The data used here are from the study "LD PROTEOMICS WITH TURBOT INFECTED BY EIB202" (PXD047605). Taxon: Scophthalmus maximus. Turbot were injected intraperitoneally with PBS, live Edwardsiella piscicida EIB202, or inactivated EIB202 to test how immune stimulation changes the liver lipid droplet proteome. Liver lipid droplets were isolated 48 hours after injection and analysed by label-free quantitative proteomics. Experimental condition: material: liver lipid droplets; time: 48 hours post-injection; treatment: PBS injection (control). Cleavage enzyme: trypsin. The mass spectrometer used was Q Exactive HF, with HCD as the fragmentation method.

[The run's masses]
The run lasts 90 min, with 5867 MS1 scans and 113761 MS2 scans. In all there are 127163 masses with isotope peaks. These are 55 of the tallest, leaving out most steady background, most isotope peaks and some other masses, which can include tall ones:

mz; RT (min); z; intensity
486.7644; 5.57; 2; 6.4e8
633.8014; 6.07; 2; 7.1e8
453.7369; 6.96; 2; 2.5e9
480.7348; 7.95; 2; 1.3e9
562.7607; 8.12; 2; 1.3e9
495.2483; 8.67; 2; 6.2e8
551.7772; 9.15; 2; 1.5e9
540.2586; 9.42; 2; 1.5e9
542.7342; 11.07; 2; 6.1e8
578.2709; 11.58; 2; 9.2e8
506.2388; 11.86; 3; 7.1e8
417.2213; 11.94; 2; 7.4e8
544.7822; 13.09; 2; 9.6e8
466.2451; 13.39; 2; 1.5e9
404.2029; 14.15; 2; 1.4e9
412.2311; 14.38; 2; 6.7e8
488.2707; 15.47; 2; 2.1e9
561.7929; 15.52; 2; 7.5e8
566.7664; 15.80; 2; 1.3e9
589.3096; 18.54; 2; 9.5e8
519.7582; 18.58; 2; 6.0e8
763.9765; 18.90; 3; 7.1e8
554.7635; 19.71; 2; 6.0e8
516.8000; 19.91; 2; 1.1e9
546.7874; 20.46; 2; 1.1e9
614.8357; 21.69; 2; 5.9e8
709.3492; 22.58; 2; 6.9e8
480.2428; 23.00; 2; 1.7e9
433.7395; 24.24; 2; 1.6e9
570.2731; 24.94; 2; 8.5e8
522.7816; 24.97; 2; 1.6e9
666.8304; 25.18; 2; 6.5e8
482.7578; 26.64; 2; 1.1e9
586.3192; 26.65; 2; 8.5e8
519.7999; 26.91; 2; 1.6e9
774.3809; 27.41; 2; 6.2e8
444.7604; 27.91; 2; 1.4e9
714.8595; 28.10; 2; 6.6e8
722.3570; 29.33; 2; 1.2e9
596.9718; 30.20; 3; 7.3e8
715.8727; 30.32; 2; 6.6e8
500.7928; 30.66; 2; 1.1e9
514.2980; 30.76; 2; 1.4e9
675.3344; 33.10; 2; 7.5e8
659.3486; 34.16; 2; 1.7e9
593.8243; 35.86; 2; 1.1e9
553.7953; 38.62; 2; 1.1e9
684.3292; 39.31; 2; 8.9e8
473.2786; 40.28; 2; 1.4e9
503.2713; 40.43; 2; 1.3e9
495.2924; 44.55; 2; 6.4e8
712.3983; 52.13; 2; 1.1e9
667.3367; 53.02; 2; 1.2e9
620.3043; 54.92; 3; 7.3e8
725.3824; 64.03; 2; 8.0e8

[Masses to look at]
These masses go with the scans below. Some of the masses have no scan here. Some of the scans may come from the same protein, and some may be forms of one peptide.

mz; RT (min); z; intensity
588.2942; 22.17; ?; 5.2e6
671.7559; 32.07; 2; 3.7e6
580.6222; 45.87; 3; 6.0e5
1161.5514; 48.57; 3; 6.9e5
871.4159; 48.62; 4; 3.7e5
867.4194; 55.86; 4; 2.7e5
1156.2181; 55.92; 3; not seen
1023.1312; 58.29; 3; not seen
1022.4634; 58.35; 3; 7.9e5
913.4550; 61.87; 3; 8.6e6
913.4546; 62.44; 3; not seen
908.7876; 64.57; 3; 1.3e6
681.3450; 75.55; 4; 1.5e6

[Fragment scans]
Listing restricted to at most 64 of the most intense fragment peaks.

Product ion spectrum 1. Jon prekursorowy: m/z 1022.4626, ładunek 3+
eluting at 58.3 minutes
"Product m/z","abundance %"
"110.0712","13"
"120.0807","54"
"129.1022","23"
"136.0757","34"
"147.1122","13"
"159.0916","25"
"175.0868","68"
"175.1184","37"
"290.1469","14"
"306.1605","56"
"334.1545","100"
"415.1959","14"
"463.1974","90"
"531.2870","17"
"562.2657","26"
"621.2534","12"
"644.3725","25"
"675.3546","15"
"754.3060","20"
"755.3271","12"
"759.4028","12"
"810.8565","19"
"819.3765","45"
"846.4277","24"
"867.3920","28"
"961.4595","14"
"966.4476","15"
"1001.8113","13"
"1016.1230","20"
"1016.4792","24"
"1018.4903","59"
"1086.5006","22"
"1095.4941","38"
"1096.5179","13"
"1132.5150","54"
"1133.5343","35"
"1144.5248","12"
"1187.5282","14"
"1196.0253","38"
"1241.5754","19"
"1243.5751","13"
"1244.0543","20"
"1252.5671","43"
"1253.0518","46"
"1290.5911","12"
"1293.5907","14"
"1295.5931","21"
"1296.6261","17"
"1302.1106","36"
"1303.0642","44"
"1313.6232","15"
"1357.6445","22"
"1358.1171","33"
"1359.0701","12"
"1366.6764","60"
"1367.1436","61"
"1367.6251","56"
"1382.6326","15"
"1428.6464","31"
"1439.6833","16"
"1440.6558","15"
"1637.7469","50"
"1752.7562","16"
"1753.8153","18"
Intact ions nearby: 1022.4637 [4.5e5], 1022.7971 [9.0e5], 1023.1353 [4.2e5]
Proposed sequence: FWEVISDEHGIDPTGSYNGDSDLQLDR
ID confidence: 99%
Close rivals: nothing close
Fragment annotation:
175.1184	y1
290.1469	y2
531.2870	y4
644.3725	y5
759.4028	y6
846.4277	y7
961.4595	y8
1018.4903	y9
1132.5150	y10
1295.5931	y11
1382.6326	y12
1637.7469	y15
819.3765	y15^2
1752.7562	y16
1196.0253	y22^2
1252.5671	y23^2
1302.1106	y24^2
334.1545	b2
463.1974	b3
562.2657	b4
675.3546	b5
1313.6232	b11
1428.6464	b12
810.8565	y15-NH3^2
1187.5282	y22-NH3^2
1243.5751	y23-H2O^2
1244.0543	y23-NH3^2
1293.5907	y24-NH3^2
1358.1171	y25-NH3^2
306.1605	a2
1016.4792	precursor-H2O^3
415.1959	internal WEV
110.0712	imm. H
120.0807	imm. F
136.0757	imm. Y
159.0916	imm. W

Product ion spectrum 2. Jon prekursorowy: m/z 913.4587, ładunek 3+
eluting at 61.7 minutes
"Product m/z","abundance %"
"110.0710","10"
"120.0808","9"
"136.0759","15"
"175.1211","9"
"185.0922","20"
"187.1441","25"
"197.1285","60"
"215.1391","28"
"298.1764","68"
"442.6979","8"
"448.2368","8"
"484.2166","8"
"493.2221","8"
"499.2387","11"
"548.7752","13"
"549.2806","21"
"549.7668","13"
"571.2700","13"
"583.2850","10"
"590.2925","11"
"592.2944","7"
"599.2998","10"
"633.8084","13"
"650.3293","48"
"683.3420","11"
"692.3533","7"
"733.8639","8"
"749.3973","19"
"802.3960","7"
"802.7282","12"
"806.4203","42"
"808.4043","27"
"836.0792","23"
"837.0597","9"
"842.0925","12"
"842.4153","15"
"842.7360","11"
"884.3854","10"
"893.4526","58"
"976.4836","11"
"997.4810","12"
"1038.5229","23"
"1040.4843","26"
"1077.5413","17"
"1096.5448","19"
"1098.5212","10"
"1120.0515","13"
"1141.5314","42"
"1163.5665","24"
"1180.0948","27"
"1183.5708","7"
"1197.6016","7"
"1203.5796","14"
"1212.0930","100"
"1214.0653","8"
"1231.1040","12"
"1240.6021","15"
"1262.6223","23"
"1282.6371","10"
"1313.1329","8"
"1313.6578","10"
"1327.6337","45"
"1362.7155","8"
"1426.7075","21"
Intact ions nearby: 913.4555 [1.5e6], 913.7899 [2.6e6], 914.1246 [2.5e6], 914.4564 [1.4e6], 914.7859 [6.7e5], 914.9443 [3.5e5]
Proposed sequence: LTTPSYGDLNHLVSVTM(+15.99)SGVTTC(+57.02)LR
ID confidence: 99%
Close rivals: nothing close
Fragment annotation:
175.1211	y1
448.2368	y3
549.2806	y4
650.3293	y5
749.3973	y6
806.4203	y7
893.4526	y8
1040.4843	y9
1141.5314	y10
571.2700	y10^2
1240.6021	y11
1327.6337	y12
1426.7075	y13
1038.5229	y19^2
1120.0515	y20^2
1163.5665	y21^2
1212.0930	y22^2
1262.6223	y23^2
1313.1329	y24^2
215.1391	b2
1282.6371	b24^2
976.4836	y9-CH4SO
1077.5413	y10-CH4SO
1362.7155	y13-CH4SO
1180.0948	y22-CH4SO^2
1203.5796	y22-NH3^2
197.1285	b2-H2O
298.1764	b3-H2O
187.1441	a2
185.0922	internal PS
110.0710	imm. H
136.0759	imm. Y

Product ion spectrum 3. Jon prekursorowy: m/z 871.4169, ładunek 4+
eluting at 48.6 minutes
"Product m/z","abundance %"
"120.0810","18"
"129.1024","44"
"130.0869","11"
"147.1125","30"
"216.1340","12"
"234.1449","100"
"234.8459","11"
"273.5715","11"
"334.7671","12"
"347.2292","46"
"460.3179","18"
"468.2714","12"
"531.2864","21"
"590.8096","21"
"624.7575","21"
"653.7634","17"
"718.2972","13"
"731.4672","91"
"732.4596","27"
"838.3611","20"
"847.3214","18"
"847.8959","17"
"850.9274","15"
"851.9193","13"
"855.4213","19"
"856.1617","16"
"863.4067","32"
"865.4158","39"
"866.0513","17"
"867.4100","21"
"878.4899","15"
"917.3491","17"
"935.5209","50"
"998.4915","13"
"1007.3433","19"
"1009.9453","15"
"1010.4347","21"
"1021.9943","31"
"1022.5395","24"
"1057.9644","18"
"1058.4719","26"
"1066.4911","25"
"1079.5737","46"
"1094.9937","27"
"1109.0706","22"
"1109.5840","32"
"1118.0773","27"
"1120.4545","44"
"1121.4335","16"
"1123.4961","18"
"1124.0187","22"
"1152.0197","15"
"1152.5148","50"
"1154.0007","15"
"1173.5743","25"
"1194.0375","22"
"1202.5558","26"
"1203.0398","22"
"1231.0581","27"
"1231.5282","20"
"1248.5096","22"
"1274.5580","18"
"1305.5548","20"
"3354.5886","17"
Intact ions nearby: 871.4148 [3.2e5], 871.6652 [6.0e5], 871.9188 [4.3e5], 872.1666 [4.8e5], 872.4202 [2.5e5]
Proposed sequence: KEAENC(+57.02)DC(+57.02)LQGFQLTHSLGGGTGSGM(+15.99)GTLLISK
ID confidence: 99%
Close rivals: nothing close
Fragment annotation:
147.1125	y1
234.1449	y2
347.2292	y3
460.3179	y4
731.4672	y7
878.4899	y8
935.5209	y9
468.2714	y9^2
1022.5395	y10
1079.5737	y11
590.8096	y12^2
1118.0773	y23^2
3354.5886	y32
847.3214	b7
1007.3433	b8
1120.4545	b9
1248.5096	b10
624.7575	b10^2
1009.9453	b17^2
1066.4911	b18^2
1094.9937	b19^2
1123.4961	b20^2
1152.0197	b21^2
1202.5558	b22^2
1231.0581	b23^2
1274.5580	b24^2
129.1024	y1-H2O
130.0869	y1-NH3
216.1340	y2-H2O
531.2864	y11-H2O^2
1109.0706	y23-H2O^2
1109.5840	y23-NH3^2
1173.5743	y24-NH3^2
718.2972	b12-NH3^2
838.3611	b14-H2O^2
1057.9644	b18-NH3^2
1194.0375	b22-NH3^2
855.4213	precursor-CH4SO^4
120.0810	imm. F
1058.4719	b18-NH3^2 isotope

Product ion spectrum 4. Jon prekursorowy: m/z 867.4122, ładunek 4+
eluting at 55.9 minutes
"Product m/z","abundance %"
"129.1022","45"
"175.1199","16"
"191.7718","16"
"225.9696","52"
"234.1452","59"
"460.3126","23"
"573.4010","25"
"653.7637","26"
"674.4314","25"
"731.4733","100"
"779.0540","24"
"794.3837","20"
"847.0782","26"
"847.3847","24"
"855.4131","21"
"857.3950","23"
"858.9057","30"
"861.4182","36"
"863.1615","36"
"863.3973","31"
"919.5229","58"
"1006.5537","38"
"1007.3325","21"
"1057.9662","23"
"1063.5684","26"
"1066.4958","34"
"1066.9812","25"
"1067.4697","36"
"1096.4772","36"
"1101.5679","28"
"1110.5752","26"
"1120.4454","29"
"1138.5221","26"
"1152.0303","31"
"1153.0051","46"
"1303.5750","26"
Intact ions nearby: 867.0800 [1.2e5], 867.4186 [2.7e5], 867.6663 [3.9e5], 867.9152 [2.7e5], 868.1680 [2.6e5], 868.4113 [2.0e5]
Relative to scan 3, this peptide measures about 16.02 Da lighter. The peaks in common include scan 3's b9, b18^2, b21^2, y2, y4 and y7. Moved by the same mass: that scan's y9 to 919.5229, y11 to 1063.5684.
Proposed sequence: KEAENC(+57.02)DC(+57.02)LQGFQLTHSLGGGTGSGMGTLLISK
ID confidence: 90%
Close rivals: nothing close
Fragment annotation:
234.1452	y2
460.3126	y4
573.4010	y5
674.4314	y6
731.4733	y7
919.5229	y9
1006.5537	y10
1063.5684	y11
1120.4454	b9
847.3847	b14^2
1066.4958	b18^2
1152.0303	b21^2
129.1022	y1-H2O
1101.5679	y23-NH3^2
1057.9662	b18-NH3^2
863.1615	precursor-NH3^4

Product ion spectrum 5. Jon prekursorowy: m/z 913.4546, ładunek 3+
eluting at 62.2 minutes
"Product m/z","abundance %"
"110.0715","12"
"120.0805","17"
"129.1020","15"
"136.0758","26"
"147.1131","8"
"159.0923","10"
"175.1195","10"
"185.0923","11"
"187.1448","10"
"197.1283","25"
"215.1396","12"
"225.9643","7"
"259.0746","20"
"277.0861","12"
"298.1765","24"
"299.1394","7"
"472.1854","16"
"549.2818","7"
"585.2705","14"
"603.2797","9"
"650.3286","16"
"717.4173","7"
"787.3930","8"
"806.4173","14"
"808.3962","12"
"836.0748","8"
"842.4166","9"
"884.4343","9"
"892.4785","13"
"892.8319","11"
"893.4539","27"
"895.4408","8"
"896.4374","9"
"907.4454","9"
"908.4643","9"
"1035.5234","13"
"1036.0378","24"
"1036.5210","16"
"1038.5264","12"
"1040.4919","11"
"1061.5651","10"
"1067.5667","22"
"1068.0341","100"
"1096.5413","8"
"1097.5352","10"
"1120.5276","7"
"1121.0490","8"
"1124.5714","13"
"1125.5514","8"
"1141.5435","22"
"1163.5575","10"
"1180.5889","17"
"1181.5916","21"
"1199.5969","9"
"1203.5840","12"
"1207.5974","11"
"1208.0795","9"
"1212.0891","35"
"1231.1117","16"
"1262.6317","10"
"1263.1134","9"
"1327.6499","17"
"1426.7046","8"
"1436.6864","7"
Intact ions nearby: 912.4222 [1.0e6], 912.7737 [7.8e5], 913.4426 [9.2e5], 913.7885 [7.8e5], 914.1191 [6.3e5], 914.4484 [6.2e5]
The same precursor as scan 2 and at about the same time. Shared peaks include scan 2's y9, y10, y12, y13, y19^2, y21^2, y22^2 and y23^2.
Proposed sequence: LTTPSYGDLNHLVSVTM(+15.99)SGVTTC(+57.02)LR
ID confidence: 99%
Close rivals: nothing close
Fragment annotation:
175.1195	y1
549.2818	y4
650.3286	y5
806.4173	y7
893.4539	y8
1040.4919	y9
1141.5435	y10
1327.6499	y12
1426.7046	y13
1038.5264	y19^2
1163.5575	y21^2
1212.0891	y22^2
808.3962	y22^3
1262.6317	y23^2
215.1396	b2
1203.5840	y22-NH3^2
197.1283	b2-H2O
298.1765	b3-H2O
1036.5210	b20-NH3^2
187.1448	a2
907.4454	precursor-H2O^3
110.0715	imm. H
136.0758	imm. Y

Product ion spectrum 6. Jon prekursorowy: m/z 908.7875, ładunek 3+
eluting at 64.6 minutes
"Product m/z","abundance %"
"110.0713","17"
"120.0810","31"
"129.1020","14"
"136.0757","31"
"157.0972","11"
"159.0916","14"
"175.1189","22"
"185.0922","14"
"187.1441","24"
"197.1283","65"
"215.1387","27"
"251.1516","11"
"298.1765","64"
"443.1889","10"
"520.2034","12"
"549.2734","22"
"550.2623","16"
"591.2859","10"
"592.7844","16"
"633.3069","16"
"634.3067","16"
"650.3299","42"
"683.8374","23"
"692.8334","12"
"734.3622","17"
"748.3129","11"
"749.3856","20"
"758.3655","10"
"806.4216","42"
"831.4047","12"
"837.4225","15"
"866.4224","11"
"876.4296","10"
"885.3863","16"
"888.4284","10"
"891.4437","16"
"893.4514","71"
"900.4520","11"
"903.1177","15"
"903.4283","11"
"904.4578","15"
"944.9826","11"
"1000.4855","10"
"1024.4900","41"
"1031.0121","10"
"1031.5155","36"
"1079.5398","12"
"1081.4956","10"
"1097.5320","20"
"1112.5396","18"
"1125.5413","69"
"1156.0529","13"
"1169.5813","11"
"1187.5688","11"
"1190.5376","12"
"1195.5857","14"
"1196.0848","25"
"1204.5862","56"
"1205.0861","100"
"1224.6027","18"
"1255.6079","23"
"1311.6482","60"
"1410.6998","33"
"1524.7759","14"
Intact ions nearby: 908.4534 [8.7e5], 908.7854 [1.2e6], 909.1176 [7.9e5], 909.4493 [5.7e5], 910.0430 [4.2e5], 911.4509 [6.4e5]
Proposed sequence: LTTPSYGDLN(+0.98)HLVSVTMSGVTTC(+57.02)LR isolated at M+1
ID confidence: 90%
Close rivals: nothing close
Fragment annotation:
175.1189	y1
549.2734	y4
650.3299	y5
749.3856	y6
806.4216	y7
893.4514	y8
1024.4900	y9
1125.5413	y10
1224.6027	y11
1311.6482	y12
1410.6998	y13
888.4284	y16^2
944.9826	y17^2
1031.0121	y19^2
1112.5396	y20^2
1156.0529	y21^2
1204.5862	y22^2
215.1387	b2
633.3069	y5-NH3
876.4296	y8-NH3
1195.5857	y22-H2O^2
1196.0848	y22-NH3^2
197.1283	b2-H2O
298.1765	b3-H2O
1079.5398	b21-NH3^2
187.1441	a2
129.1020	internal GV-CO
157.0972	internal GV
185.0922	internal PS
251.1516	internal HL
520.2034	internal PSYGD
110.0713	imm. H
136.0757	imm. Y
634.3067	y5-NH3 isotope
1031.5155	y19^2 isotope
1205.0861	y22^2 isotope

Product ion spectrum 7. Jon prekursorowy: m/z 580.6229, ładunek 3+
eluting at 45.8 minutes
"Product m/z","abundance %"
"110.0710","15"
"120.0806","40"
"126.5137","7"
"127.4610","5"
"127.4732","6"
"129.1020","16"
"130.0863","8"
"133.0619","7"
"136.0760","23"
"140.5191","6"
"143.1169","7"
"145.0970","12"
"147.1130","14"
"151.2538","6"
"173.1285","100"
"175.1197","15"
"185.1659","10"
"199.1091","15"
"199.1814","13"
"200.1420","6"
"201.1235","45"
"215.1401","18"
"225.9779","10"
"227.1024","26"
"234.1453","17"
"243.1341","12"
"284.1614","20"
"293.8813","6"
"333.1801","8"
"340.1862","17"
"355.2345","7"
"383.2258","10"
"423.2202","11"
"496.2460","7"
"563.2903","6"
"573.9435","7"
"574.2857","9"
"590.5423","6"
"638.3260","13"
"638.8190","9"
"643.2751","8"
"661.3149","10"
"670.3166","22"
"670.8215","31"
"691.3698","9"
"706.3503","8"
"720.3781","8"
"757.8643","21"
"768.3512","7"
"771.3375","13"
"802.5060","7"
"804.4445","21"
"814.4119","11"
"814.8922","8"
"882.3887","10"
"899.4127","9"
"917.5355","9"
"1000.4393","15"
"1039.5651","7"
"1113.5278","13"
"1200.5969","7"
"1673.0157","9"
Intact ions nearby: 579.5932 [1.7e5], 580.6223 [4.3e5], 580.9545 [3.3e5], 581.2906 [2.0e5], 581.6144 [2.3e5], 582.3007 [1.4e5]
Proposed sequence: SLTVPELTQQM(+15.99)FDSK
ID confidence: 99%
Close rivals: nothing close
Fragment annotation:
147.1130	y1
234.1453	y2
496.2460	y4
643.2751	y5
771.3375	y6
1000.4393	y8
1113.5278	y9
670.3166	y11^2
201.1235	b2
129.1020	y1-H2O
130.0863	y1-NH3
661.3149	y11-H2O^2
284.1614	b3-H2O
383.2258	b4-H2O
173.1285	a2
340.1862	internal PEL
120.0806	imm. F
670.8215	y11^2 isotope

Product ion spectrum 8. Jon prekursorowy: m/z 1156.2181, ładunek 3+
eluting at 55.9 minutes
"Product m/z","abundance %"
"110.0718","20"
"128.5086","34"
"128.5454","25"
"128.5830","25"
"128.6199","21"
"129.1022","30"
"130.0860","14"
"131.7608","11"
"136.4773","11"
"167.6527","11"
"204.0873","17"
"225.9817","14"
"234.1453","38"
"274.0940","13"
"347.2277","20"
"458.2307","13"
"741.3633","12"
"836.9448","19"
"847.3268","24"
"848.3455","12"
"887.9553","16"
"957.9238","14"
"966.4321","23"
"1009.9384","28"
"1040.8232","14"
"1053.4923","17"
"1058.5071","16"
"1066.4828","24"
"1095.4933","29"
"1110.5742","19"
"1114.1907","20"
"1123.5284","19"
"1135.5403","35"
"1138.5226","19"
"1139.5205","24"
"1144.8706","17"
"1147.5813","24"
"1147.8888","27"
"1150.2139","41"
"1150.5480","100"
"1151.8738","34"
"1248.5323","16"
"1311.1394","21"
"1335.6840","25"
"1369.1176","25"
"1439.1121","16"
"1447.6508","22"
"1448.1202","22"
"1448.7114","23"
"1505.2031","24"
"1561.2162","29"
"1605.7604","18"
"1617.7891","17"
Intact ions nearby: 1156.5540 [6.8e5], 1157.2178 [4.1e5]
Against scan 3, this peptide measures about 16.01 Da lighter. Shared peaks include scan 3's b7, b17^2, b18^2, y2 and y3.
Proposed sequence: KEAENC(+57.02)DC(+57.02)LQGFQLTHSLGGGTGSGMGTLLISK
ID confidence: 90%
Close rivals: nothing close
Fragment annotation:
234.1453	y2
347.2277	y3
1335.6840	y15
836.9448	y18^2
1505.2031	y29^2
458.2307	b4
847.3268	b7
966.4321	b16^2
1009.9384	b17^2
1066.4828	b18^2
1447.6508	b28^2
129.1022	y1-H2O
130.0860	y1-NH3
1147.5813	y12-NH3
1561.2162	y30-NH3^2
957.9238	b16-NH3^2
1439.1121	b28-NH3^2
1150.2139	precursor-H2O^3
1150.5480	precursor-NH3^3
110.0718	imm. H

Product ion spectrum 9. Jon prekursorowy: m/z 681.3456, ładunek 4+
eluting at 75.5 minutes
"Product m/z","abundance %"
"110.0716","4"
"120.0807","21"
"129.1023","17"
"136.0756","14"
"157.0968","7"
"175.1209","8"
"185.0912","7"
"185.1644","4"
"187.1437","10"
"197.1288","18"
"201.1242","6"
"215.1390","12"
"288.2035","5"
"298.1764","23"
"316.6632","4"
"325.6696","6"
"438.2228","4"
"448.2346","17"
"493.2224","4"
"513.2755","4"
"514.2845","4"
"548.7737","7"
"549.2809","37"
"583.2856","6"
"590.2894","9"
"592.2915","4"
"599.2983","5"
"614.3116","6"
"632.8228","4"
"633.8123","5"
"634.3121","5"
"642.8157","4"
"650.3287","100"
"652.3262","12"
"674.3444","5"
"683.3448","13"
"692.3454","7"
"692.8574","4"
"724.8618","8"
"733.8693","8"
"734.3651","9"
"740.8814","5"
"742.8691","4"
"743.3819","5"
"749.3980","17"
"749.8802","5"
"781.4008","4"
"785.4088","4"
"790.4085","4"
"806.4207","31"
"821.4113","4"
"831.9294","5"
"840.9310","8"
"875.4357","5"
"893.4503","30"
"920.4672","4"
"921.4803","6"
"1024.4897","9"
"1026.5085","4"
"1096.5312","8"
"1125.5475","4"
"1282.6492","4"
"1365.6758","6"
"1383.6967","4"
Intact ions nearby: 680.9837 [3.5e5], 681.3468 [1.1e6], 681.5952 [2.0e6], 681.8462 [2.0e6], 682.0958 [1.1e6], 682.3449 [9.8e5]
Compared with scan 5, this peptide measures about 15.99 Da lighter. The peaks in common include scan 5's b2, y1, y4, y5, y7 and y8. Shifted by that mass: that scan's y9 to 1024.4897, y10 to 1125.5475.
Proposed sequence: LTTPSYGDLNHLVSVTMSGVTTC(+57.02)LR
ID confidence: 99%
Close rivals: nothing close
Fragment annotation:
175.1209	y1
288.2035	y2
448.2346	y3
549.2809	y4
650.3287	y5
325.6696	y5^2
749.3980	y6
806.4207	y7
893.4503	y8
1024.4897	y9
1125.5475	y10
215.1390	b2
749.8802	b14^2
316.6632	y5-H2O^2
875.4357	y8-H2O
438.2228	y8-H2O^2
197.1288	b2-H2O
298.1764	b3-H2O
740.8814	b14-H2O^2
790.4085	b15-H2O^2
840.9310	b16-H2O^2
187.1437	a2
129.1023	internal GV-CO
157.0968	internal GV
185.0912	internal PS
201.1242	internal VT
110.0716	imm. H
136.0756	imm. Y

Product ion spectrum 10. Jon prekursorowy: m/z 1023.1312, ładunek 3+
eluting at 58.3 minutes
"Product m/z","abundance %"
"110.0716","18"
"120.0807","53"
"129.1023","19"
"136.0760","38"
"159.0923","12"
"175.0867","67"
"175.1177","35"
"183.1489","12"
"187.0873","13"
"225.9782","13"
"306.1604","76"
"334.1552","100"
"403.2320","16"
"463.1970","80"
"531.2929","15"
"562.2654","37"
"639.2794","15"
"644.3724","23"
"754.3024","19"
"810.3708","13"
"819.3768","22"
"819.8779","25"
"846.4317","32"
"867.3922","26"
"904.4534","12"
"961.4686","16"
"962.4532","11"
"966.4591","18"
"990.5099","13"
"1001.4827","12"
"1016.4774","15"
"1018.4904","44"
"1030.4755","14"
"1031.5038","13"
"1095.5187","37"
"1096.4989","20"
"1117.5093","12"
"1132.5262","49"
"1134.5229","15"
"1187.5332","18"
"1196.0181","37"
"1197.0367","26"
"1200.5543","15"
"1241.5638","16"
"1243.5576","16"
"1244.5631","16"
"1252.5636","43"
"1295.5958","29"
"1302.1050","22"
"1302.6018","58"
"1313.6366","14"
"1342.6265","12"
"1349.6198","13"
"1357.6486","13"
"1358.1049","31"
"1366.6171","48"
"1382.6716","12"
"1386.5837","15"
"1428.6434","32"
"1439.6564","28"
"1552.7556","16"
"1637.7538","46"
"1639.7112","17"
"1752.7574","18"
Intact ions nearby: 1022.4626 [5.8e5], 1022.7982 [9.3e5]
Proposed sequence: FWEVISDEHGIDPTGSYNGDSDLQLDR isolated at M+2
ID confidence: 99%
Close rivals: nothing close
Fragment annotation:
175.1177	y1
403.2320	y3
531.2929	y4
644.3724	y5
846.4317	y7
961.4686	y8
1018.4904	y9
1132.5262	y10
1295.5958	y11
1439.6564	y13
1637.7538	y15
819.3768	y15^2
1752.7574	y16
1030.4755	y19^2
1196.0181	y22^2
1252.5636	y23^2
1302.1050	y24^2
1366.6171	y25^2
334.1552	b2
463.1970	b3
562.2654	b4
1200.5543	b10
1313.6366	b11
1428.6434	b12
639.2794	y11-H2O^2
810.3708	y15-H2O^2
1243.5576	y23-H2O^2
1358.1049	y25-NH3^2
306.1604	a2
1016.4774	precursor-H2O^3
110.0716	imm. H
120.0807	imm. F
136.0760	imm. Y
159.0923	imm. W
819.8779	y15^2 isotope
1302.6018	y24^2 isotope

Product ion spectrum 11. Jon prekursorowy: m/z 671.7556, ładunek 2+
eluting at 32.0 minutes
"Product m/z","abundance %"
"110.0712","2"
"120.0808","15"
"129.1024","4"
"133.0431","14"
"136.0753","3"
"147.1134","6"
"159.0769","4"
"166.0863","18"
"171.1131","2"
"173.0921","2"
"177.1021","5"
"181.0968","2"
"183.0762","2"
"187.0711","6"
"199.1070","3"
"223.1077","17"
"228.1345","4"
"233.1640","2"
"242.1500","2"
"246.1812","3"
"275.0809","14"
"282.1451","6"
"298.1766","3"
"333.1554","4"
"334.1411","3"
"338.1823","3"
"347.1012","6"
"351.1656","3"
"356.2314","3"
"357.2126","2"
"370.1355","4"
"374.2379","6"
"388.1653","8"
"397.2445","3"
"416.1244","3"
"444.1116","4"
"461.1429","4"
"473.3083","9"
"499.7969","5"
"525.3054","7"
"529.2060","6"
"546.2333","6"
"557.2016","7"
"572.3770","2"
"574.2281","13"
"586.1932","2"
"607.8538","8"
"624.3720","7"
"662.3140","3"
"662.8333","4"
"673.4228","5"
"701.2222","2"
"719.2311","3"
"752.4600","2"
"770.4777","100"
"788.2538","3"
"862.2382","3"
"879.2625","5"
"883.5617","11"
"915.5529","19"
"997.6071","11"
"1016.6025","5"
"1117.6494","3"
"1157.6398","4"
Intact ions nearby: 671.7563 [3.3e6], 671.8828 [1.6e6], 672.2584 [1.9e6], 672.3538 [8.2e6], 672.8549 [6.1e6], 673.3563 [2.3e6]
Proposed sequence: EAENC(+57.02)DC(+57.02)LQGF
ID confidence: 99%
Close rivals: nothing close
Fragment annotation:
166.0863	y1
223.1077	y2
351.1656	y3
719.2311	b6
879.2625	b7
333.1554	y3-H2O
334.1411	y3-NH3
183.0762	b2-H2O
586.1932	b5-H2O
701.2222	b6-H2O
862.2382	b7-NH3
173.0921	a2
120.0808	imm. F
133.0431	imm. C(cam)

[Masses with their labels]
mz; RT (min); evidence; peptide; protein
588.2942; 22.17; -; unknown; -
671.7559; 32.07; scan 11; EAENC(+57.02)DC(+57.02)LQGF; a variant or close relative of Ras GTPase-activating-like protein IQGAP1 (A0A2U9BBA2)
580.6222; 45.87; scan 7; SLTVPELTQQM(+15.99)FDSK; a variant or close relative of Ras GTPase-activating-like protein IQGAP1 (A0A2U9BBA2)
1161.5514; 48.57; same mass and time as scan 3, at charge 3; KEAENC(+57.02)DC(+57.02)LQGFQLTHSLGGGTGSGM(+15.99)GTLLISK; a variant or close relative of Ras GTPase-activating-like protein IQGAP1 (A0A2U9BBA2)
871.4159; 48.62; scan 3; KEAENC(+57.02)DC(+57.02)LQGFQLTHSLGGGTGSGM(+15.99)GTLLISK; a variant or close relative of Ras GTPase-activating-like protein IQGAP1 (A0A2U9BBA2)
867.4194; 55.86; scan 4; KEAENC(+57.02)DC(+57.02)LQGFQLTHSLGGGTGSGMGTLLISK; a variant or close relative of Ras GTPase-activating-like protein IQGAP1 (A0A2U9BBA2)
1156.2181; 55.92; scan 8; KEAENC(+57.02)DC(+57.02)LQGFQLTHSLGGGTGSGMGTLLISK; a variant or close relative of Ras GTPase-activating-like protein IQGAP1 (A0A2U9BBA2)
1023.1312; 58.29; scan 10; FWEVISDEHGIDPTGSYNGDSDLQLDR isolated at M+2; a variant or close relative of Ras GTPase-activating-like protein IQGAP1 (A0A2U9BBA2)
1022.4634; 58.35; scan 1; FWEVISDEHGIDPTGSYNGDSDLQLDR; a variant or close relative of Ras GTPase-activating-like protein IQGAP1 (A0A2U9BBA2)
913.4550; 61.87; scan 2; LTTPSYGDLNHLVSVTM(+15.99)SGVTTC(+57.02)LR; a variant or close relative of Ras GTPase-activating-like protein IQGAP1 (A0A2U9BBA2)
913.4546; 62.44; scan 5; LTTPSYGDLNHLVSVTM(+15.99)SGVTTC(+57.02)LR; a variant or close relative of Ras GTPase-activating-like protein IQGAP1 (A0A2U9BBA2)
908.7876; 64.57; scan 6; LTTPSYGDLN(+0.98)HLVSVTMSGVTTC(+57.02)LR isolated at M+1; a variant or close relative of Ras GTPase-activating-like protein IQGAP1 (A0A2U9BBA2)
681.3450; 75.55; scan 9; LTTPSYGDLNHLVSVTMSGVTTC(+57.02)LR; a variant or close relative of Ras GTPase-activating-like protein IQGAP1 (A0A2U9BBA2)

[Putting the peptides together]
- Scans 1, 2, 3, 4, 5, 6, 7, 8, 9, 10 and 11: 5 peptides of Ras GTPase-activating-like protein IQGAP1 (SMAX5B_007995, A0A2U9BBA2) or of its close relatives.